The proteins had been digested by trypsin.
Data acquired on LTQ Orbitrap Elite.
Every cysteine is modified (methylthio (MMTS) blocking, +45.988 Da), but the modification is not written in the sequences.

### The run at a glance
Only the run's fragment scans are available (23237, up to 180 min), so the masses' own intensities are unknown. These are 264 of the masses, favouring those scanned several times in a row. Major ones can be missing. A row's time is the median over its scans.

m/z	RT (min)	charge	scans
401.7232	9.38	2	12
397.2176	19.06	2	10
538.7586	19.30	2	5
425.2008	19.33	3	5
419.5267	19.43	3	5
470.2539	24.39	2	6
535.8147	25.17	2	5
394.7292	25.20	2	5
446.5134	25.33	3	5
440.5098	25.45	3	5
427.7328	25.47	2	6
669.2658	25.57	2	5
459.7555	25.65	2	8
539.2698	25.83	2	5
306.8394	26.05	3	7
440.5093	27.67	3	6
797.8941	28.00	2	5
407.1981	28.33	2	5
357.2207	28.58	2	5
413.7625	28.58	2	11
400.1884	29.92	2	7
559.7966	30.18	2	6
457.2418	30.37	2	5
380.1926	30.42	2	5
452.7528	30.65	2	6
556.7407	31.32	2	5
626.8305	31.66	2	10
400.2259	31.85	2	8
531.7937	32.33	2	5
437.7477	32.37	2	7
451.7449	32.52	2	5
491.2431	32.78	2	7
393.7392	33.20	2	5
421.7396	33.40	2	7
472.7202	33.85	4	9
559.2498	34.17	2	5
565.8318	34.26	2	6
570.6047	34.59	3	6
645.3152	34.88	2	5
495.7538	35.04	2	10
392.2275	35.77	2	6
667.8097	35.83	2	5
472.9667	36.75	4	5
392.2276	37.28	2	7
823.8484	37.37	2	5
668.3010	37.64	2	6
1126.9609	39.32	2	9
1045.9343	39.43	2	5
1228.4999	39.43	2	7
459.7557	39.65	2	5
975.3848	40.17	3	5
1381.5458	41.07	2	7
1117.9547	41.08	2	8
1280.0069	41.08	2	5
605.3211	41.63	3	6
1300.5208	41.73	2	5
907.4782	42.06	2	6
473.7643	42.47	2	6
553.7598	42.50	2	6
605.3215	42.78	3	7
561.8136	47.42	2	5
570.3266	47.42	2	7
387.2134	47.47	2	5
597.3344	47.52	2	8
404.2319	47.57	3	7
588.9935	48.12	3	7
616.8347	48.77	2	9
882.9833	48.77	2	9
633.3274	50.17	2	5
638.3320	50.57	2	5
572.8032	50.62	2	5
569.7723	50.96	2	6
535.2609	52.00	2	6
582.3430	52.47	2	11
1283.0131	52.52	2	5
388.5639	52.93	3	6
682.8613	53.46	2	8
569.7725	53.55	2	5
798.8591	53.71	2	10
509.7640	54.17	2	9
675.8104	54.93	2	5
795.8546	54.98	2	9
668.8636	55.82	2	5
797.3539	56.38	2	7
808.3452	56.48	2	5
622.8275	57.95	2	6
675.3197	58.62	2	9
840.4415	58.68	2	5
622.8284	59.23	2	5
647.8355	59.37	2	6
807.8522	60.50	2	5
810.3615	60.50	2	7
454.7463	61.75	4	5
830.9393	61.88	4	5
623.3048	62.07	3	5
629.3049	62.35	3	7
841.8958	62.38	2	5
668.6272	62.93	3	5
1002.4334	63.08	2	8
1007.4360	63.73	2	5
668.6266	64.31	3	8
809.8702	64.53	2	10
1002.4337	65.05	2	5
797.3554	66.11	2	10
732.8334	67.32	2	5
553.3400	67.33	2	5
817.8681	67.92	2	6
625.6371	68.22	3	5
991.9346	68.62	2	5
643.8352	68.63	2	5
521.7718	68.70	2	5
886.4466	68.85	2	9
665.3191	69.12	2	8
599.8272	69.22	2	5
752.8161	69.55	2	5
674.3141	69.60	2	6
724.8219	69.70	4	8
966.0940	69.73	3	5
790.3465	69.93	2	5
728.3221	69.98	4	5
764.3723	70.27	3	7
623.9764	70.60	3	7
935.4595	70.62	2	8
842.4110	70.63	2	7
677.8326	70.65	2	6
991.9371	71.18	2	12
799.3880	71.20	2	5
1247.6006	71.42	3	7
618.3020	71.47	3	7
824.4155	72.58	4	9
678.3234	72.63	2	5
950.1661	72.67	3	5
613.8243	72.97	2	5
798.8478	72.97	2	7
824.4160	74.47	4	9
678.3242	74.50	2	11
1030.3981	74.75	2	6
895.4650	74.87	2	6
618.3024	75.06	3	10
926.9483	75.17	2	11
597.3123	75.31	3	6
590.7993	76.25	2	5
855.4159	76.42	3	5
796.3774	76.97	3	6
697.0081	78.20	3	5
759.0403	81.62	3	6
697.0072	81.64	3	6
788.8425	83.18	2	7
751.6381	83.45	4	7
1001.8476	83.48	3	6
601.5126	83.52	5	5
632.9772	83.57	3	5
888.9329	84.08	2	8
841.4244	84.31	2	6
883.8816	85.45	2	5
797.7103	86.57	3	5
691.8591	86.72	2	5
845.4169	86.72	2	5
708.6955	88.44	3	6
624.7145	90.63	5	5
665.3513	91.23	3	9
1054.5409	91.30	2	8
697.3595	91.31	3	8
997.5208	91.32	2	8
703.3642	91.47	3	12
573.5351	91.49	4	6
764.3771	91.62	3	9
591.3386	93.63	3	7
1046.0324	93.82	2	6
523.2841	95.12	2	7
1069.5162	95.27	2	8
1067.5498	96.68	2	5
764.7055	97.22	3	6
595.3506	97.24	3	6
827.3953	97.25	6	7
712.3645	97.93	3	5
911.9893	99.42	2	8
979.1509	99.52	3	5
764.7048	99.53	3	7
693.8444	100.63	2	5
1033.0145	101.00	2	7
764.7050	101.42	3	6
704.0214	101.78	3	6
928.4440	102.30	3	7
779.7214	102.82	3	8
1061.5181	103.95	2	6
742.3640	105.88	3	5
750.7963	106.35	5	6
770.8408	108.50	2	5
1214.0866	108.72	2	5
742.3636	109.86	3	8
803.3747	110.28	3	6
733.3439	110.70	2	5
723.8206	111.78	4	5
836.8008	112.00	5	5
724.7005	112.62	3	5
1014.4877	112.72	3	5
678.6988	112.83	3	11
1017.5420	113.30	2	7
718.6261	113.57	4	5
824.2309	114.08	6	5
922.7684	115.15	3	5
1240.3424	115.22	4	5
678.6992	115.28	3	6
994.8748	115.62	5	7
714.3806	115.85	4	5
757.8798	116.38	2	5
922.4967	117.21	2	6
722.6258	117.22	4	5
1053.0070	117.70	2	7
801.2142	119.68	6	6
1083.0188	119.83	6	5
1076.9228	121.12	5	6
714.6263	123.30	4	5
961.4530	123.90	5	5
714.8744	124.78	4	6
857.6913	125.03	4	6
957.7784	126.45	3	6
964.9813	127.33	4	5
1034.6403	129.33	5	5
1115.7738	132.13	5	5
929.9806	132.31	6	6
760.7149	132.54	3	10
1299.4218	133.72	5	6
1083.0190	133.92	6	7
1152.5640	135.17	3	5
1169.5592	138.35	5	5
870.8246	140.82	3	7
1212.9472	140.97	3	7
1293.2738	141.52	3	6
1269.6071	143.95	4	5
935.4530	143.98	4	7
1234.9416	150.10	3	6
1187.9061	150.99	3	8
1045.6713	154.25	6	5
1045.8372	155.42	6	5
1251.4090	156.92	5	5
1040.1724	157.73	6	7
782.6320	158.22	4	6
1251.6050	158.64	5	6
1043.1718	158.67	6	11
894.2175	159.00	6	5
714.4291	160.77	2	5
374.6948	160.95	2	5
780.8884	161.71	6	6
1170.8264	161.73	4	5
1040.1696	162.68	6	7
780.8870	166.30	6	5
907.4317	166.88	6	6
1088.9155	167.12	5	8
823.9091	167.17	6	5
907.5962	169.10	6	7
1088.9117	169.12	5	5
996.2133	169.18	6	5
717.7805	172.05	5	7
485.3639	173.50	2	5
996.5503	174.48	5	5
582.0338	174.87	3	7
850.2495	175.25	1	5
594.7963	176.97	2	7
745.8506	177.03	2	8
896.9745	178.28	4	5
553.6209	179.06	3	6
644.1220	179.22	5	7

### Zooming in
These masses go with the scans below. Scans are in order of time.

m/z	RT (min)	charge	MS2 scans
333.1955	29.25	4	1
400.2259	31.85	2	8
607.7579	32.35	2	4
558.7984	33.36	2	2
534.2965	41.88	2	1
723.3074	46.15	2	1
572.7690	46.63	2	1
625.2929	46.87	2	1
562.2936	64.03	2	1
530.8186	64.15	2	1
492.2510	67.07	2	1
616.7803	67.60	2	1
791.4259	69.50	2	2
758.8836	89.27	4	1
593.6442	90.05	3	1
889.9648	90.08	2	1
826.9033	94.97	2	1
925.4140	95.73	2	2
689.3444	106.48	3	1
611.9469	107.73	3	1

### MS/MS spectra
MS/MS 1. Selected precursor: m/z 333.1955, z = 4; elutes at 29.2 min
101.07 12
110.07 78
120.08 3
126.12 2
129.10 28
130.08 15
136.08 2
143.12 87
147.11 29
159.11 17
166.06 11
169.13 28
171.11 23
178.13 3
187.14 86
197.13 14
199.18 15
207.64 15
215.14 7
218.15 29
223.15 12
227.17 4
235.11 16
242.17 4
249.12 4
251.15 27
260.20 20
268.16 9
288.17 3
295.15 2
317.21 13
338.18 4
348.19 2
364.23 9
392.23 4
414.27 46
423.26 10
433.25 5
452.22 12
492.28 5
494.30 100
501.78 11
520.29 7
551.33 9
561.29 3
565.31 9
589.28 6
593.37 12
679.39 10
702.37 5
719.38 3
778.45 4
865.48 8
What each peak is: y1 = 147.11, y3++ = 159.11, y4 = 414.27, y4++ = 207.64, y5 = 551.33, y6 = 679.39, y7 = 778.45, y8 = 865.48, y8++ = 433.25, y9++ = 501.78, b2 = 215.14, y1-H2O = 129.10, y1-NH3 = 130.08, b2-H2O = 197.13, a2 = 187.14, AV-CO internal = 143.12, AV internal = 171.11, IL-CO internal = 199.18, IL internal = 227.17, LH internal = 251.15, PAV internal = 268.16, LHS internal = 338.18, ILH internal = 364.23, HSVQ internal = 452.22, imm(H) = 110.07
Best candidate: TILHSVQHPAVK (prob. 99%)

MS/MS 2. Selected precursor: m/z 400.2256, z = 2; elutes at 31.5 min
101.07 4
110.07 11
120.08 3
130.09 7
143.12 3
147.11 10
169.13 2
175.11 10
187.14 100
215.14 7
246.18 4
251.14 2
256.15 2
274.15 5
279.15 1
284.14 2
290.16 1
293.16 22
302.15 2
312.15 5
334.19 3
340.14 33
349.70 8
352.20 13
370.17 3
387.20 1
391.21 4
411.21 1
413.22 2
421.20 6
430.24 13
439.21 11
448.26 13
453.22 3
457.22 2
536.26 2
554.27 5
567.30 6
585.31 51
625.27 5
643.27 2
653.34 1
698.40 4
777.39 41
What each peak is: y1 = 147.11, y4 = 448.26, y5 = 585.31, y5++ = 293.16, y6 = 698.40, y6++ = 349.70, b2 = 215.14, b3 = 352.20, b6 = 653.34, y1-NH3 = 130.09, y4-H2O = 430.24, b3-H2O = 334.19, b4-H2O = 391.21, a2 = 187.14, HGIM internal = 439.21, imm(H) = 110.07
Best candidate: TIHGIMK (prob. 40%); or something else (prob. 60%)

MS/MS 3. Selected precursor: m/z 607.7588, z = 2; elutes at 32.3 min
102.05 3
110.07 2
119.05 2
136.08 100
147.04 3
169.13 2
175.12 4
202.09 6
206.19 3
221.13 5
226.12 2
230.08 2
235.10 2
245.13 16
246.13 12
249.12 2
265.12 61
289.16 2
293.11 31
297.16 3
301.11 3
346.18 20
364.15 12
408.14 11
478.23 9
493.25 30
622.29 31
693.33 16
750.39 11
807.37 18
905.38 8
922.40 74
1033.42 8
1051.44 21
What each peak is: y1 = 175.12, y2 = 289.16, y3 = 346.18, y4 = 493.25, y5 = 622.29, y6 = 693.33, y7 = 807.37, y8 = 922.40, y9 = 1051.44, b2 = 293.11, b3 = 408.14, y8-NH3 = 905.38, a2 = 265.12, DN internal = 230.08, DNA internal = 301.11, imm(E) = 102.05, imm(Y) = 136.08
Best candidate: YEDNAEFGNR (prob. 99%)

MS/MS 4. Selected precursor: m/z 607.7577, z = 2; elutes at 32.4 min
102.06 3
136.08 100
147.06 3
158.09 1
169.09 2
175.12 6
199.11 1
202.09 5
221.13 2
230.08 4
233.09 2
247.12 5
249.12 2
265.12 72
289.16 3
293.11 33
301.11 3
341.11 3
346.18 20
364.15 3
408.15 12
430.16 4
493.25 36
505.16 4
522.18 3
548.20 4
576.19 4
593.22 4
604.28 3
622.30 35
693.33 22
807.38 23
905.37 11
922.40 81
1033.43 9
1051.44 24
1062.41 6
The same precursor as scan 3 and at about the same time. Shared peaks include scan 3's y2, y3, y4, y5, y6, y7, y8 and y9.
What each peak is: y1 = 175.12, y2 = 289.16, y3 = 346.18, y4 = 493.25, y5 = 622.30, y6 = 693.33, y7 = 807.38, y8 = 922.40, y9 = 1051.44, b2 = 293.11, b4 = 522.18, b5 = 593.22, y1-NH3 = 158.09, y5-H2O = 604.28, y8-NH3 = 905.37, y9-H2O = 1033.43, b5-NH3 = 576.19, a2 = 265.12, DN internal = 230.08, DNA internal = 301.11, EDNA internal = 430.16, imm(E) = 102.06, imm(Y) = 136.08
Best candidate: YEDNAEFGNR (prob. 99%)

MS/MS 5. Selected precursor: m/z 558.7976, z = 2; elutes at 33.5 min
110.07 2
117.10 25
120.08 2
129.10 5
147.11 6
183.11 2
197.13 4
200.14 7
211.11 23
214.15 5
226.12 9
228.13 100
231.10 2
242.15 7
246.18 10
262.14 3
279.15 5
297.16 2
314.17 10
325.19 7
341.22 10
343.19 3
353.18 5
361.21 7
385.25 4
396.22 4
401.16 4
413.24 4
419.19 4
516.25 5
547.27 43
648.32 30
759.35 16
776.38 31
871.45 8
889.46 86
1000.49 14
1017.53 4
What each peak is: y1 = 147.11, y2 = 262.14, y5 = 547.27, y6 = 648.32, y7 = 776.38, y8 = 889.46, y9 = 1017.53, b2 = 228.13, b3 = 341.22, y1-H2O = 129.10, y7-NH3 = 759.35, y8-H2O = 871.45, y9-NH3 = 1000.49, b2-NH3 = 211.11, a2 = 200.14, QI-CO internal = 214.15, QI internal = 242.15, PSTD internal = 401.16
Best candidate: VQIQTPSTDK (prob. 99%)

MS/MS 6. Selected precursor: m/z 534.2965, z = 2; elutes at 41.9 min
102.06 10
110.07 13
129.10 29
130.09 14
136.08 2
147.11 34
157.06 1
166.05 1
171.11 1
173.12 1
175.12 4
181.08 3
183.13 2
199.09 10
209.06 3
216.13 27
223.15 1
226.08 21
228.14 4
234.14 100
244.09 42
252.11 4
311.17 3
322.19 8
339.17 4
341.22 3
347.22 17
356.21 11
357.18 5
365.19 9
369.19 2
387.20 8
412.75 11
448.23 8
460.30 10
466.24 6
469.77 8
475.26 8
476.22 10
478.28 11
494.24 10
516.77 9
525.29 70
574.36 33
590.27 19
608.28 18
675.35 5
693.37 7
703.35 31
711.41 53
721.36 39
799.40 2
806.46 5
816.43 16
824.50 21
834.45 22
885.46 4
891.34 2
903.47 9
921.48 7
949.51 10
What each peak is: none made
Best candidate: no reliable match

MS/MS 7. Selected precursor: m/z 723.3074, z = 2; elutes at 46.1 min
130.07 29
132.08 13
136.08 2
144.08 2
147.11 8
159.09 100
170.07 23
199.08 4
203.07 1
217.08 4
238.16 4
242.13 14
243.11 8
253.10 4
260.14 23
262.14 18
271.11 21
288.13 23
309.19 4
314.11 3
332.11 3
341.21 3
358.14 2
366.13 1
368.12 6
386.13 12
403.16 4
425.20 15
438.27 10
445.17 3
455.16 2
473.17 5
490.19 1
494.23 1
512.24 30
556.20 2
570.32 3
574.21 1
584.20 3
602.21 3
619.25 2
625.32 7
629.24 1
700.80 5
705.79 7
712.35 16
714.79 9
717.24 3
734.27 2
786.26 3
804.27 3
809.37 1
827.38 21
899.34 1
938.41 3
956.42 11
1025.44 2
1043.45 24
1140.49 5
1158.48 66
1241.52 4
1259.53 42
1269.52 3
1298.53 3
What each peak is: y1 = 147.11, y2 = 262.14, y3 = 425.20, y4 = 512.24, y5 = 625.32, y6 = 712.35, y7 = 827.38, y8 = 956.42, y9 = 1043.45, y10 = 1158.48, y11 = 1259.53, b2 = 288.13, b3 = 403.16, b4 = 490.19, y4-H2O = 494.23, y7-H2O = 809.37, y8-H2O = 938.41, y9-H2O = 1025.44, y11-H2O = 1241.52, a2 = 260.14, precursor-NH3++ = 714.79, DS internal = 203.07, TD internal = 217.08, DSE internal = 332.11, SYD internal = 366.13, imm(Y) = 136.08, imm(W) = 159.09
Best candidate: WTDSEDSLSYDK (prob. 99%)

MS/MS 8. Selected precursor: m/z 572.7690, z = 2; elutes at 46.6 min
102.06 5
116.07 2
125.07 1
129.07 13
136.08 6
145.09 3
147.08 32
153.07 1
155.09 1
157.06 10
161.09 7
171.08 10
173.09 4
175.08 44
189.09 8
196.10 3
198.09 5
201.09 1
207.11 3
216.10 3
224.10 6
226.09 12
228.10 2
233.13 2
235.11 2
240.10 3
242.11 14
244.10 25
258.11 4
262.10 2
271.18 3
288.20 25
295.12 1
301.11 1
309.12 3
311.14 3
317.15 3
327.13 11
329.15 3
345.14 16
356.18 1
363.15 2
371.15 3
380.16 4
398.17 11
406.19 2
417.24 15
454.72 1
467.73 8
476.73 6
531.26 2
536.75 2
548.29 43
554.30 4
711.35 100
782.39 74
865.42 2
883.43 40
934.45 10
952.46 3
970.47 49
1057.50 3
What each peak is: y2 = 288.20, y3 = 417.24, y4 = 548.29, y5 = 711.35, y5++ = 356.18, y6 = 782.39, y7 = 883.43, y8 = 970.47, y9 = 1057.50, b3 = 262.10, b4 = 363.15, y2-NH3 = 271.18, y4-NH3 = 531.26, y7-H2O = 865.42, y8-H2O = 952.46, y8-H2O++ = 476.73, b2-H2O = 157.06, b3-H2O = 244.10, b4-H2O = 345.14, a2 = 147.08, ST-CO internal = 161.09, ST-H2O internal = 171.08, TA internal = 173.09, ST internal = 189.09, AY internal = 235.11, imm(E) = 102.06, imm(Y) = 136.08
Best candidate: SSSTAYMELR (prob. 99%)

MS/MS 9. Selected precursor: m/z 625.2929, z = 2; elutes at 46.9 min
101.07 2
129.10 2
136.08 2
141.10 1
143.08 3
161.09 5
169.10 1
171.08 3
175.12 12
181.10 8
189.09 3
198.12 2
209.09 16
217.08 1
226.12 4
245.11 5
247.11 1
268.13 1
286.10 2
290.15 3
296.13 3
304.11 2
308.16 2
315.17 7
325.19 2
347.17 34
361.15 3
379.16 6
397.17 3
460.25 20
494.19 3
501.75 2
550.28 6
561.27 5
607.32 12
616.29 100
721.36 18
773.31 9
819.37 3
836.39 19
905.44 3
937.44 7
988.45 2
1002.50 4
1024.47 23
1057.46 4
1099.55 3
What each peak is: y1 = 175.12, y2 = 290.15, y3 = 347.17, y4 = 460.25, y5 = 607.32, y6 = 721.36, y7 = 836.39, y8 = 937.44, y9 = 1024.47, y10++ = 561.27, b2 = 226.12, y7-NH3 = 819.37, b2-NH3 = 209.09, b3-NH3 = 296.13, b4-NH3 = 397.17, b7-NH3 = 773.31, b10-H2O = 1057.46, a1 = 101.07, a2 = 198.12, precursor-H2O++ = 616.29, ST-CO internal = 161.09, ST-H2O internal = 171.08, ST internal = 189.09, TD internal = 217.08, STD-H2O internal = 286.10, STD internal = 304.11
Best candidate: QPSTDNFLGDR (prob. 99%)

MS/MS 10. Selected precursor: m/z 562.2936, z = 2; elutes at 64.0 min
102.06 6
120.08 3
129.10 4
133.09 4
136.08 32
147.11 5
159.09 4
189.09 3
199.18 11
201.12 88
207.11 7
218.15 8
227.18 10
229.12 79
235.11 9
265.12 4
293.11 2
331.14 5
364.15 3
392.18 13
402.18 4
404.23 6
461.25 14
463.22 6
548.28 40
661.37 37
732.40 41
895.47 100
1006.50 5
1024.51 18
What each peak is: y1 = 147.11, y2 = 218.15, y3 = 404.23, y4 = 461.25, y5 = 548.28, y6 = 661.37, y7 = 732.40, y8 = 895.47, y9 = 1024.51, b2 = 229.12, b3 = 392.18, b4 = 463.22, y1-H2O = 129.10, y9-H2O = 1006.50, a2 = 201.12, YA-CO internal = 207.11, YA internal = 235.11, EY-CO internal = 265.12, EY internal = 293.11, SGW internal = 331.14, EYA internal = 364.15, SGWA internal = 402.18, imm(E) = 102.06, imm(Y) = 136.08, imm(W) = 159.09
Best candidate: VEYAISGWAK (prob. 99%)

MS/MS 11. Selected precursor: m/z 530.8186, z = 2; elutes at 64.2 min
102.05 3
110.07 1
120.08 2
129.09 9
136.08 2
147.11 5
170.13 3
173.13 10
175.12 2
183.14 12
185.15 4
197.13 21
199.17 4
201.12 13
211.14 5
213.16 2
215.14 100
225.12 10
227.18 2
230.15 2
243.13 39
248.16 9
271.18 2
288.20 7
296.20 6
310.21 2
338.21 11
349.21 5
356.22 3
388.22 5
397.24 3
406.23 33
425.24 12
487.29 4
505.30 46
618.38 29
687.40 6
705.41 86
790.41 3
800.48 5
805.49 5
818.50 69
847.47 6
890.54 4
What each peak is: y1 = 147.11, y2 = 248.16, y3 = 349.21, y4 = 406.23, y5 = 505.30, y6 = 618.38, y7 = 705.41, y8 = 818.50, b2 = 243.13, b3 = 356.22, y2-H2O = 230.15, y4-H2O = 388.22, y5-H2O = 487.29, y7-H2O = 687.40, y8-H2O = 800.48, b2-H2O = 225.12, b3-H2O = 338.21, b4-H2O = 425.24, a2 = 215.14, LS-CO internal = 173.13, LS internal = 201.12, IV internal = 213.16
Best candidate: EILSIVGTTK (prob. 99%)

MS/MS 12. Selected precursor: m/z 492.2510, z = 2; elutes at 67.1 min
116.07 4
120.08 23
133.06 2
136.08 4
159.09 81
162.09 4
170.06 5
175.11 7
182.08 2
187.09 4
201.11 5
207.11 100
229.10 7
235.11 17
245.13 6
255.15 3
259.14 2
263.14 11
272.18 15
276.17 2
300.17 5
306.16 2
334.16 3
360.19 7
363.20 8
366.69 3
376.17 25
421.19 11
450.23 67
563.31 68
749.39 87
What each peak is: y2 = 276.17, y3 = 363.20, y4 = 450.23, y5 = 563.31, y6 = 749.39, b2 = 235.11, b3 = 421.19, y2-NH3 = 259.14, y6-NH3++ = 366.69, a2 = 207.11, WL-CO internal = 272.18, WL internal = 300.17, FW-CO internal = 306.16, FW internal = 334.16, imm(F) = 120.08, imm(W) = 159.09
Best candidate: SFWLSSTR (prob. 99%)

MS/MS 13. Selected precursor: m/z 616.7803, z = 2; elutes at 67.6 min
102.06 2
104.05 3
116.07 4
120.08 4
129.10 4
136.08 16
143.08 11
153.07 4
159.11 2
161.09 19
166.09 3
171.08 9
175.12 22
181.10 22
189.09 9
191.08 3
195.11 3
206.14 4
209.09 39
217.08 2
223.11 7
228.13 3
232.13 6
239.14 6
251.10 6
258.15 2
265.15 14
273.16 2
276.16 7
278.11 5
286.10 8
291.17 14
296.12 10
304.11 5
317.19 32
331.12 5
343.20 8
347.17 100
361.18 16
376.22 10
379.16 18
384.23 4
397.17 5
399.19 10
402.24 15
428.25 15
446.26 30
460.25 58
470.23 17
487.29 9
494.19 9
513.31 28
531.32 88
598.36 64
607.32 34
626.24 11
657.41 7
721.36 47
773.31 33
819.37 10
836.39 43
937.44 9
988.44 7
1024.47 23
Compared with scan 9, the neutral mass is about 17.03 Da lighter. Shared peaks include that scan's y1, y3, y4, y5, y6, y7, y8 and y9. Shifted by that mass: that scan's b2 to 209.09.
What each peak is: y1 = 175.12, y3 = 347.17, y4 = 460.25, y5 = 607.32, y6 = 721.36, y6++ = 361.18, y7 = 836.39, y8 = 937.44, y9 = 1024.47, b2 = 209.09, b3 = 296.12, b4 = 397.17, b6 = 626.24, b7 = 773.31, y7-NH3 = 819.37, b2-H2O = 191.08, b3-H2O = 278.11, b4-H2O = 379.16, b5-H2O = 494.19, a2 = 181.10, ST-CO internal = 161.09, ST-H2O internal = 171.08, ST internal = 189.09, TD internal = 217.08, STD-H2O internal = 286.10, STD internal = 304.11, TDN internal = 331.12, imm(F) = 120.08
Best candidate: [Gln->pyro-Glu]-QPSTDNFLGDR (prob. 99%)

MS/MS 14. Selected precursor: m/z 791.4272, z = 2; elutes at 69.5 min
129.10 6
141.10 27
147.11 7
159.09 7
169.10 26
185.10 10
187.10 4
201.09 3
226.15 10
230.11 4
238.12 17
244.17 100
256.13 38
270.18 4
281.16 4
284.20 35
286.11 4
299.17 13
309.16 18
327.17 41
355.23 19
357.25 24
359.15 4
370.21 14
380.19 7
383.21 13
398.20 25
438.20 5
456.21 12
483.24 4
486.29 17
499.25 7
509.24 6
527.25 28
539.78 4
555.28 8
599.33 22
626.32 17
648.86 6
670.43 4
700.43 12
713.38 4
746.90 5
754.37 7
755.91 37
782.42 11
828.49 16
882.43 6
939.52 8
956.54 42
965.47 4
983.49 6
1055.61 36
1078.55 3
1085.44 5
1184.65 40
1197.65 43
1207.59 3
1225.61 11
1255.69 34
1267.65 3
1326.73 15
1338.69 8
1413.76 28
What each peak is: y1 = 147.11, y2 = 244.17, y4 = 486.29, y6 = 700.43, y7 = 828.49, y8 = 956.54, y9 = 1055.61, y10 = 1184.65, y11 = 1255.69, y12 = 1326.73, y13 = 1413.76, y14++ = 755.91, b2 = 169.10, b3 = 256.13, b4 = 327.17, b5 = 398.20, b6 = 527.25, b7 = 626.32, b8 = 754.37, b9 = 882.43, b10 = 983.49, b12 = 1225.61, b13 = 1338.69, y1-H2O = 129.10, y8-NH3 = 939.52, y14-H2O++ = 746.90, b3-H2O = 238.12, b4-H2O = 309.16, b5-H2O = 380.19, b6-H2O = 509.24, b10-H2O = 965.47, b11-H2O = 1078.55, b12-H2O = 1207.59, a2 = 141.10, a4 = 299.17, a5 = 370.21, a6 = 499.25, precursor-H2O++ = 782.42, QT internal = 230.11, SAAE internal = 359.15, PSAAE internal = 456.21, PSAAEV internal = 555.28
Best candidate: APSAAEVQQTIELPK (prob. 99%)

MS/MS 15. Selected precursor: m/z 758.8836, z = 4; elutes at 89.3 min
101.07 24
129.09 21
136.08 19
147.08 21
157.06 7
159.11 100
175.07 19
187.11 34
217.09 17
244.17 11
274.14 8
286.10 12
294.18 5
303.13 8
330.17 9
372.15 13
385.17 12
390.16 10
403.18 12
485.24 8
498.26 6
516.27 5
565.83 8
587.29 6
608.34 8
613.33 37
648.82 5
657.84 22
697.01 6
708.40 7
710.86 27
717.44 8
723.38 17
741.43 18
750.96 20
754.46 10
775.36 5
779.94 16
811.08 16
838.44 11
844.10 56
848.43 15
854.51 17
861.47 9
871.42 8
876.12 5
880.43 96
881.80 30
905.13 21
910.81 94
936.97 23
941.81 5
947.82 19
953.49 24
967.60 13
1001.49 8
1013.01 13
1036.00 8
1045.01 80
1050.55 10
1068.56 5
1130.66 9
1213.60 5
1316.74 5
What each peak is: y2 = 244.17, y5 = 516.27, y6 = 613.33, y17++ = 1050.55, y21+++ = 844.10, y22+++ = 881.80, y23+++ = 910.81, y24+++ = 953.49, b2 = 175.07, b3 = 303.13, b4 = 390.16, y5-H2O = 498.26, b2-H2O = 157.06, b3-NH3 = 286.10, b4-H2O = 372.15, b5-H2O = 485.24, imm(Q) = 101.07, imm(Y) = 136.08
Best candidate: SSQSLLDSDGK[Glutaryl]TYLNWLLQRPGQSPK (prob. 30%); or something else (prob. 70%)

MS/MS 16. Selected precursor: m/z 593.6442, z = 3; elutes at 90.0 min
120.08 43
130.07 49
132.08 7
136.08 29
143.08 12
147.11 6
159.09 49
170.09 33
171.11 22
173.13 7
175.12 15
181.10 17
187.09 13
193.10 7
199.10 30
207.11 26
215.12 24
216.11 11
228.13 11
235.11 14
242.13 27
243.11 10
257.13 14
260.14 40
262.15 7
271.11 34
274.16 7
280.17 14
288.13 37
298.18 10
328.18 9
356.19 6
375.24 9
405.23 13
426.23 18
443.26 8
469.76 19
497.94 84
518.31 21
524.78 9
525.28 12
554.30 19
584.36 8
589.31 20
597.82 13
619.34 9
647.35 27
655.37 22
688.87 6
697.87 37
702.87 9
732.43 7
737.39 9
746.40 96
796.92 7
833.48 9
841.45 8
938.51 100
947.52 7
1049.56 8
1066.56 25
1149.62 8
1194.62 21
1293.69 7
What each peak is: y1 = 175.12, y3 = 405.23, y4 = 518.31, y5 = 655.37, y6 = 841.45, y7 = 938.51, y7++ = 469.76, y8 = 1066.56, y9 = 1194.62, y9++ = 597.82, y10 = 1293.69, y10++ = 647.35, y11++ = 697.87, y12++ = 746.40, y12+++ = 497.94, y13++ = 796.92, b2 = 288.13, y8-NH3++ = 525.28, y9-NH3++ = 589.31, y11-H2O++ = 688.87, y12-H2O++ = 737.39, a2 = 260.14, QQ internal = 257.13, PTV-H2O internal = 280.17, PTV internal = 298.18, VQQ internal = 356.19, PTVQ internal = 426.23, PTVQQ internal = 554.30, imm(W) = 159.09
Best candidate: WTPTVQQPWHLMVR (prob. 99%)

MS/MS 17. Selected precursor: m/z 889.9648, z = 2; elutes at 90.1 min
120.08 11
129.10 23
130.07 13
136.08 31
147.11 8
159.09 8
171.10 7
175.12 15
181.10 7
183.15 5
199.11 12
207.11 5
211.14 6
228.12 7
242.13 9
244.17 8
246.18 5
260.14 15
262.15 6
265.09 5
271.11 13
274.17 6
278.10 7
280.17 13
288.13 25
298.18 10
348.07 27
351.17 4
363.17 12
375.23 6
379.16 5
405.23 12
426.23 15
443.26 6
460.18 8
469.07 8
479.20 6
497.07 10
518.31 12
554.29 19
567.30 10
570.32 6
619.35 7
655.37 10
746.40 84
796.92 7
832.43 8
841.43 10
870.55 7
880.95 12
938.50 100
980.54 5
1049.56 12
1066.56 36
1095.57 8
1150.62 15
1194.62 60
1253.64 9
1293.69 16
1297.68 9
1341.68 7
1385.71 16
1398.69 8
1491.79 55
Same neutral mass as scan 16, in a different charge state and at about the same time. Recurring here: that scan's y4, y5, y7, y8, y9, y10, y12++ and y13++.
What each peak is: y1 = 175.12, y3 = 405.23, y4 = 518.31, y5 = 655.37, y7 = 938.50, y8 = 1066.56, y9 = 1194.62, y10 = 1293.69, y12 = 1491.79, y12++ = 746.40, y13++ = 796.92, b2 = 288.13, b5-H2O = 567.30, a2 = 260.14, precursor-H2O++ = 880.95, TP-H2O internal = 181.10, TP internal = 199.11, PTV-H2O internal = 280.17, PTV internal = 298.18, PTVQ internal = 426.23, PTVQQ internal = 554.29, imm(W) = 159.09
Best candidate: WTPTVQQPWHLMVR (prob. 99%)

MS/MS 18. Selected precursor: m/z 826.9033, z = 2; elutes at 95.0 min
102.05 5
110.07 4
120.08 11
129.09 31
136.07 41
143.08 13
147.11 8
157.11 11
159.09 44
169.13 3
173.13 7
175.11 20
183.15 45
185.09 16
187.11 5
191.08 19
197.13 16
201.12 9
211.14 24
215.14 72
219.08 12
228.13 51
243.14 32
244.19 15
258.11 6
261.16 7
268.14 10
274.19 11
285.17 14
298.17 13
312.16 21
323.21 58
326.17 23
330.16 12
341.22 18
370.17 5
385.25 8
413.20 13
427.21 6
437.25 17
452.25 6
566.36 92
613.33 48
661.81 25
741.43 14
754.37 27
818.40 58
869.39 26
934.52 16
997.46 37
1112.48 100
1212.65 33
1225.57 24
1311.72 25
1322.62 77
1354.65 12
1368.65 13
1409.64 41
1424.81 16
What each peak is: y2 = 274.19, y3 = 437.25, y5 = 754.37, y6 = 869.39, y7 = 997.46, y8 = 1112.48, y9 = 1225.57, y10 = 1322.62, y10++ = 661.81, y11 = 1409.64, b2 = 243.14, b3 = 330.16, b4 = 427.21, y1-H2O = 157.11, b3-H2O = 312.16, a2 = 215.14, ISP internal = 298.17, PID internal = 326.17
Best candidate: EISPIDQDWMYVR isolated at M+1 (prob. 90%)

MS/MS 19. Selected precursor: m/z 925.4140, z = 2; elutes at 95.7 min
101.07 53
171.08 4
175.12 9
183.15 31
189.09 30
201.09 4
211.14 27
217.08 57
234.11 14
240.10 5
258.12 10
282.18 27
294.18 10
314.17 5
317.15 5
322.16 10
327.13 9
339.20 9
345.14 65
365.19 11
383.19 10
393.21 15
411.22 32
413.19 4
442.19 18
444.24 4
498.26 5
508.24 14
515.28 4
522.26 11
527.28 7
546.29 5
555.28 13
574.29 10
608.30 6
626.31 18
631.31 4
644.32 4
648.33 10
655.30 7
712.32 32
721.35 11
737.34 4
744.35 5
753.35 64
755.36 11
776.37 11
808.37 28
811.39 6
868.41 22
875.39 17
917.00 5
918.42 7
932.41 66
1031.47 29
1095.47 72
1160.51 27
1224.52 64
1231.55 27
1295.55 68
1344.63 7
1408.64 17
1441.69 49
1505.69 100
What each peak is: y1 = 175.12, y2 = 322.16, y3 = 508.24, y4 = 655.30, y5 = 712.32, y6 = 875.39, y7 = 932.41, y8 = 1095.47, y9 = 1224.52, y10 = 1295.55, y11 = 1408.64, y12 = 1505.69, y12++ = 753.35, b2 = 217.08, b3 = 345.14, b4 = 442.19, b5 = 555.28, b6 = 626.31, b7 = 755.36, b8 = 918.42, y5-CH4SO = 648.33, y6-CH4SO = 811.39, y7-CH4SO = 868.41, y8-CH4SO = 1031.47, y9-CH4SO = 1160.51, y10-CH4SO = 1231.55, y11-CH4SO = 1344.63, y12-CH4SO = 1441.69, y12-CH4SO++ = 721.35, y12-H2O++ = 744.35, y13-H2O++ = 808.37, b3-H2O = 327.13, b6-H2O = 608.30, b7-H2O = 737.34, a2 = 189.09, a3 = 317.15, PL-CO internal = 183.15, AE internal = 201.09, PL internal = 211.14, PLA internal = 282.18, LAE internal = 314.17, QPL internal = 339.20, PLAE internal = 411.22, PLAEY internal = 574.29, PLAEYG internal = 631.31, imm(Q) = 101.07
Best candidate: SEQPLAEYGYGFWM[Oxidation]R (prob. 99%)

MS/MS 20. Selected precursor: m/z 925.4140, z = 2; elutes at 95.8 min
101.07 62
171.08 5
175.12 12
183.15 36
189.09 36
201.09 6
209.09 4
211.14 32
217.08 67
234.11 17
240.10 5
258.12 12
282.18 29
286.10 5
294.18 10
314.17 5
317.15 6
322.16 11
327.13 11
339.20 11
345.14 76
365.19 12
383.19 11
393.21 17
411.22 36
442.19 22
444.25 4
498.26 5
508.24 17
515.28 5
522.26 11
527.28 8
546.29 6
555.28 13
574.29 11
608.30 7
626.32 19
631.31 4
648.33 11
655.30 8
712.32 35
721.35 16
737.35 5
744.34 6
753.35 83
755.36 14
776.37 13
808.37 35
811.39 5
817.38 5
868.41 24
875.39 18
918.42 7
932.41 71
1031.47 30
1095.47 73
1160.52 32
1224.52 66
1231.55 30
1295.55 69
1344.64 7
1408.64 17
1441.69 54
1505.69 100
The same precursor as scan 19 and at about the same time. The peaks in common include that scan's y6, y7, y8, y9, y10, y11, y12 and y12++.
What each peak is: y1 = 175.12, y2 = 322.16, y3 = 508.24, y4 = 655.30, y5 = 712.32, y6 = 875.39, y7 = 932.41, y8 = 1095.47, y9 = 1224.52, y10 = 1295.55, y11 = 1408.64, y12 = 1505.69, y12++ = 753.35, y13++ = 817.38, b2 = 217.08, b3 = 345.14, b4 = 442.19, b5 = 555.28, b6 = 626.32, b7 = 755.36, b8 = 918.42, y5-CH4SO = 648.33, y6-CH4SO = 811.39, y7-CH4SO = 868.41, y8-CH4SO = 1031.47, y9-CH4SO = 1160.52, y10-CH4SO = 1231.55, y11-CH4SO = 1344.64, y12-CH4SO = 1441.69, y12-CH4SO++ = 721.35, y12-H2O++ = 744.34, y13-H2O++ = 808.37, b3-H2O = 327.13, b6-H2O = 608.30, b7-H2O = 737.35, a2 = 189.09, a3 = 317.15, PL-CO internal = 183.15, AE internal = 201.09, PL internal = 211.14, PLA internal = 282.18, LAE internal = 314.17, QPL internal = 339.20, PLAE internal = 411.22, PLAEY internal = 574.29, PLAEYG internal = 631.31, imm(Q) = 101.07
Best candidate: SEQPLAEYGYGFWM[Oxidation]R (prob. 99%)

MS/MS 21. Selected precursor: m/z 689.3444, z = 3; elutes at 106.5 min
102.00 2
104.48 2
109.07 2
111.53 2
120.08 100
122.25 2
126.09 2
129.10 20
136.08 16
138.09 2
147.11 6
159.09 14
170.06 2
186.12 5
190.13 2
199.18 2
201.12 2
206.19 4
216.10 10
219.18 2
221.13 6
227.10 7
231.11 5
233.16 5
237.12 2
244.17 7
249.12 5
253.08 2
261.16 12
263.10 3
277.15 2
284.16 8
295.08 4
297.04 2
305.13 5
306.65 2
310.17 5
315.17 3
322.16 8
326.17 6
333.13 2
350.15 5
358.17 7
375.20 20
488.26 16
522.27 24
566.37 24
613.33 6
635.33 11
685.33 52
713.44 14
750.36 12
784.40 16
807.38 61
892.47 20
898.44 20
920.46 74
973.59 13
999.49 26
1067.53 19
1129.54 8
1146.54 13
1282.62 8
What each peak is: y1 = 147.11, y2 = 261.16, y3 = 375.20, y4 = 522.27, y5 = 685.33, y6 = 784.40, y7 = 898.44, y8 = 999.49, b4 = 488.26, b5 = 635.33, b6 = 750.36, b7 = 807.38, b8 = 920.46, b9 = 1067.53, b11 = 1282.62, y3-NH3 = 358.17, y9-NH3 = 1129.54, a8 = 892.47, TN internal = 216.10, FT-CO internal = 221.13, FT-H2O internal = 231.11, FT internal = 249.12, TNV internal = 315.17, imm(F) = 120.08, imm(Y) = 136.08
Best candidate: RYPAFN[Deamidated]GLFTNVYFNNK (prob. 99%)

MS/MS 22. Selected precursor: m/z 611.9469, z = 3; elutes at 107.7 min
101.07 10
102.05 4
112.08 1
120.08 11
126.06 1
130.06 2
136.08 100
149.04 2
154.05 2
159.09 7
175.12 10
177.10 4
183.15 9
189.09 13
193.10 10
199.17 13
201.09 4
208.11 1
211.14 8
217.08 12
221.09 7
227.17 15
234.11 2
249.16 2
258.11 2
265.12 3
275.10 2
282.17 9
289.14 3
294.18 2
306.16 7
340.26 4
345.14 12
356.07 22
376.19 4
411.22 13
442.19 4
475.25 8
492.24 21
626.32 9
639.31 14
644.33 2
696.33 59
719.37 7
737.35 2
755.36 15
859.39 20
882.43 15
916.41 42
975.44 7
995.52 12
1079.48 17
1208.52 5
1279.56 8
Against scan 19, this peptide measures about 15.99 Da lighter. The peaks in common include that scan's b2, b3, b4, b6 and b7. Moved by the same mass: that scan's y2 to 306.16, y3 to 492.24, y4 to 639.31, y5 to 696.33, y6 to 859.39.
What each peak is: y2 = 306.16, y3 = 492.24, y4 = 639.31, y5 = 696.33, y6 = 859.39, y7 = 916.41, y8 = 1079.48, y9 = 1208.52, y10 = 1279.56, b2 = 217.08, b3 = 345.14, b4 = 442.19, b6 = 626.32, b7 = 755.36, b9 = 975.44, b7-H2O = 737.35, a2 = 189.09, PL-CO internal = 183.15, YG-CO internal = 193.10, AE internal = 201.09, PL internal = 211.14, YG internal = 221.09, EQ internal = 258.11, PLAE internal = 411.22, imm(F) = 120.08, imm(Y) = 136.08, imm(W) = 159.09
Best candidate: SEQPLAEYGYGFWMR (prob. 99%)

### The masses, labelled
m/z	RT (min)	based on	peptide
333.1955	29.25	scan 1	TILHSVQHPAVK
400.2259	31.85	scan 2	TIHGIMK (only a guess)
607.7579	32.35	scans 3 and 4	YEDNAEFGNR
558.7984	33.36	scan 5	VQIQTPSTDK
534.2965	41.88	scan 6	unknown
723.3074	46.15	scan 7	WTDSEDSLSYDK
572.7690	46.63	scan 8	SSSTAYMELR
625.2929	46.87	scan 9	QPSTDNFLGDR
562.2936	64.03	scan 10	VEYAISGWAK
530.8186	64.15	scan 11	EILSIVGTTK
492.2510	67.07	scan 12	SFWLSSTR
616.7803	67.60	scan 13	[Gln->pyro-Glu]-QPSTDNFLGDR
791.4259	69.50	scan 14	APSAAEVQQTIELPK
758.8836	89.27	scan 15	SSQSLLDSDGK[Glutaryl]TYLNWLLQRPGQSPK (only a guess)
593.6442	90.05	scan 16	WTPTVQQPWHLMVR
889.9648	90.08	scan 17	WTPTVQQPWHLMVR
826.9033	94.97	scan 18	EISPIDQDWMYVR isolated at M+1
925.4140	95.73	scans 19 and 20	SEQPLAEYGYGFWM[Oxidation]R
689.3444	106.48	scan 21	RYPAFN[Deamidated]GLFTNVYFNNK
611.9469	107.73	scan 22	SEQPLAEYGYGFWMR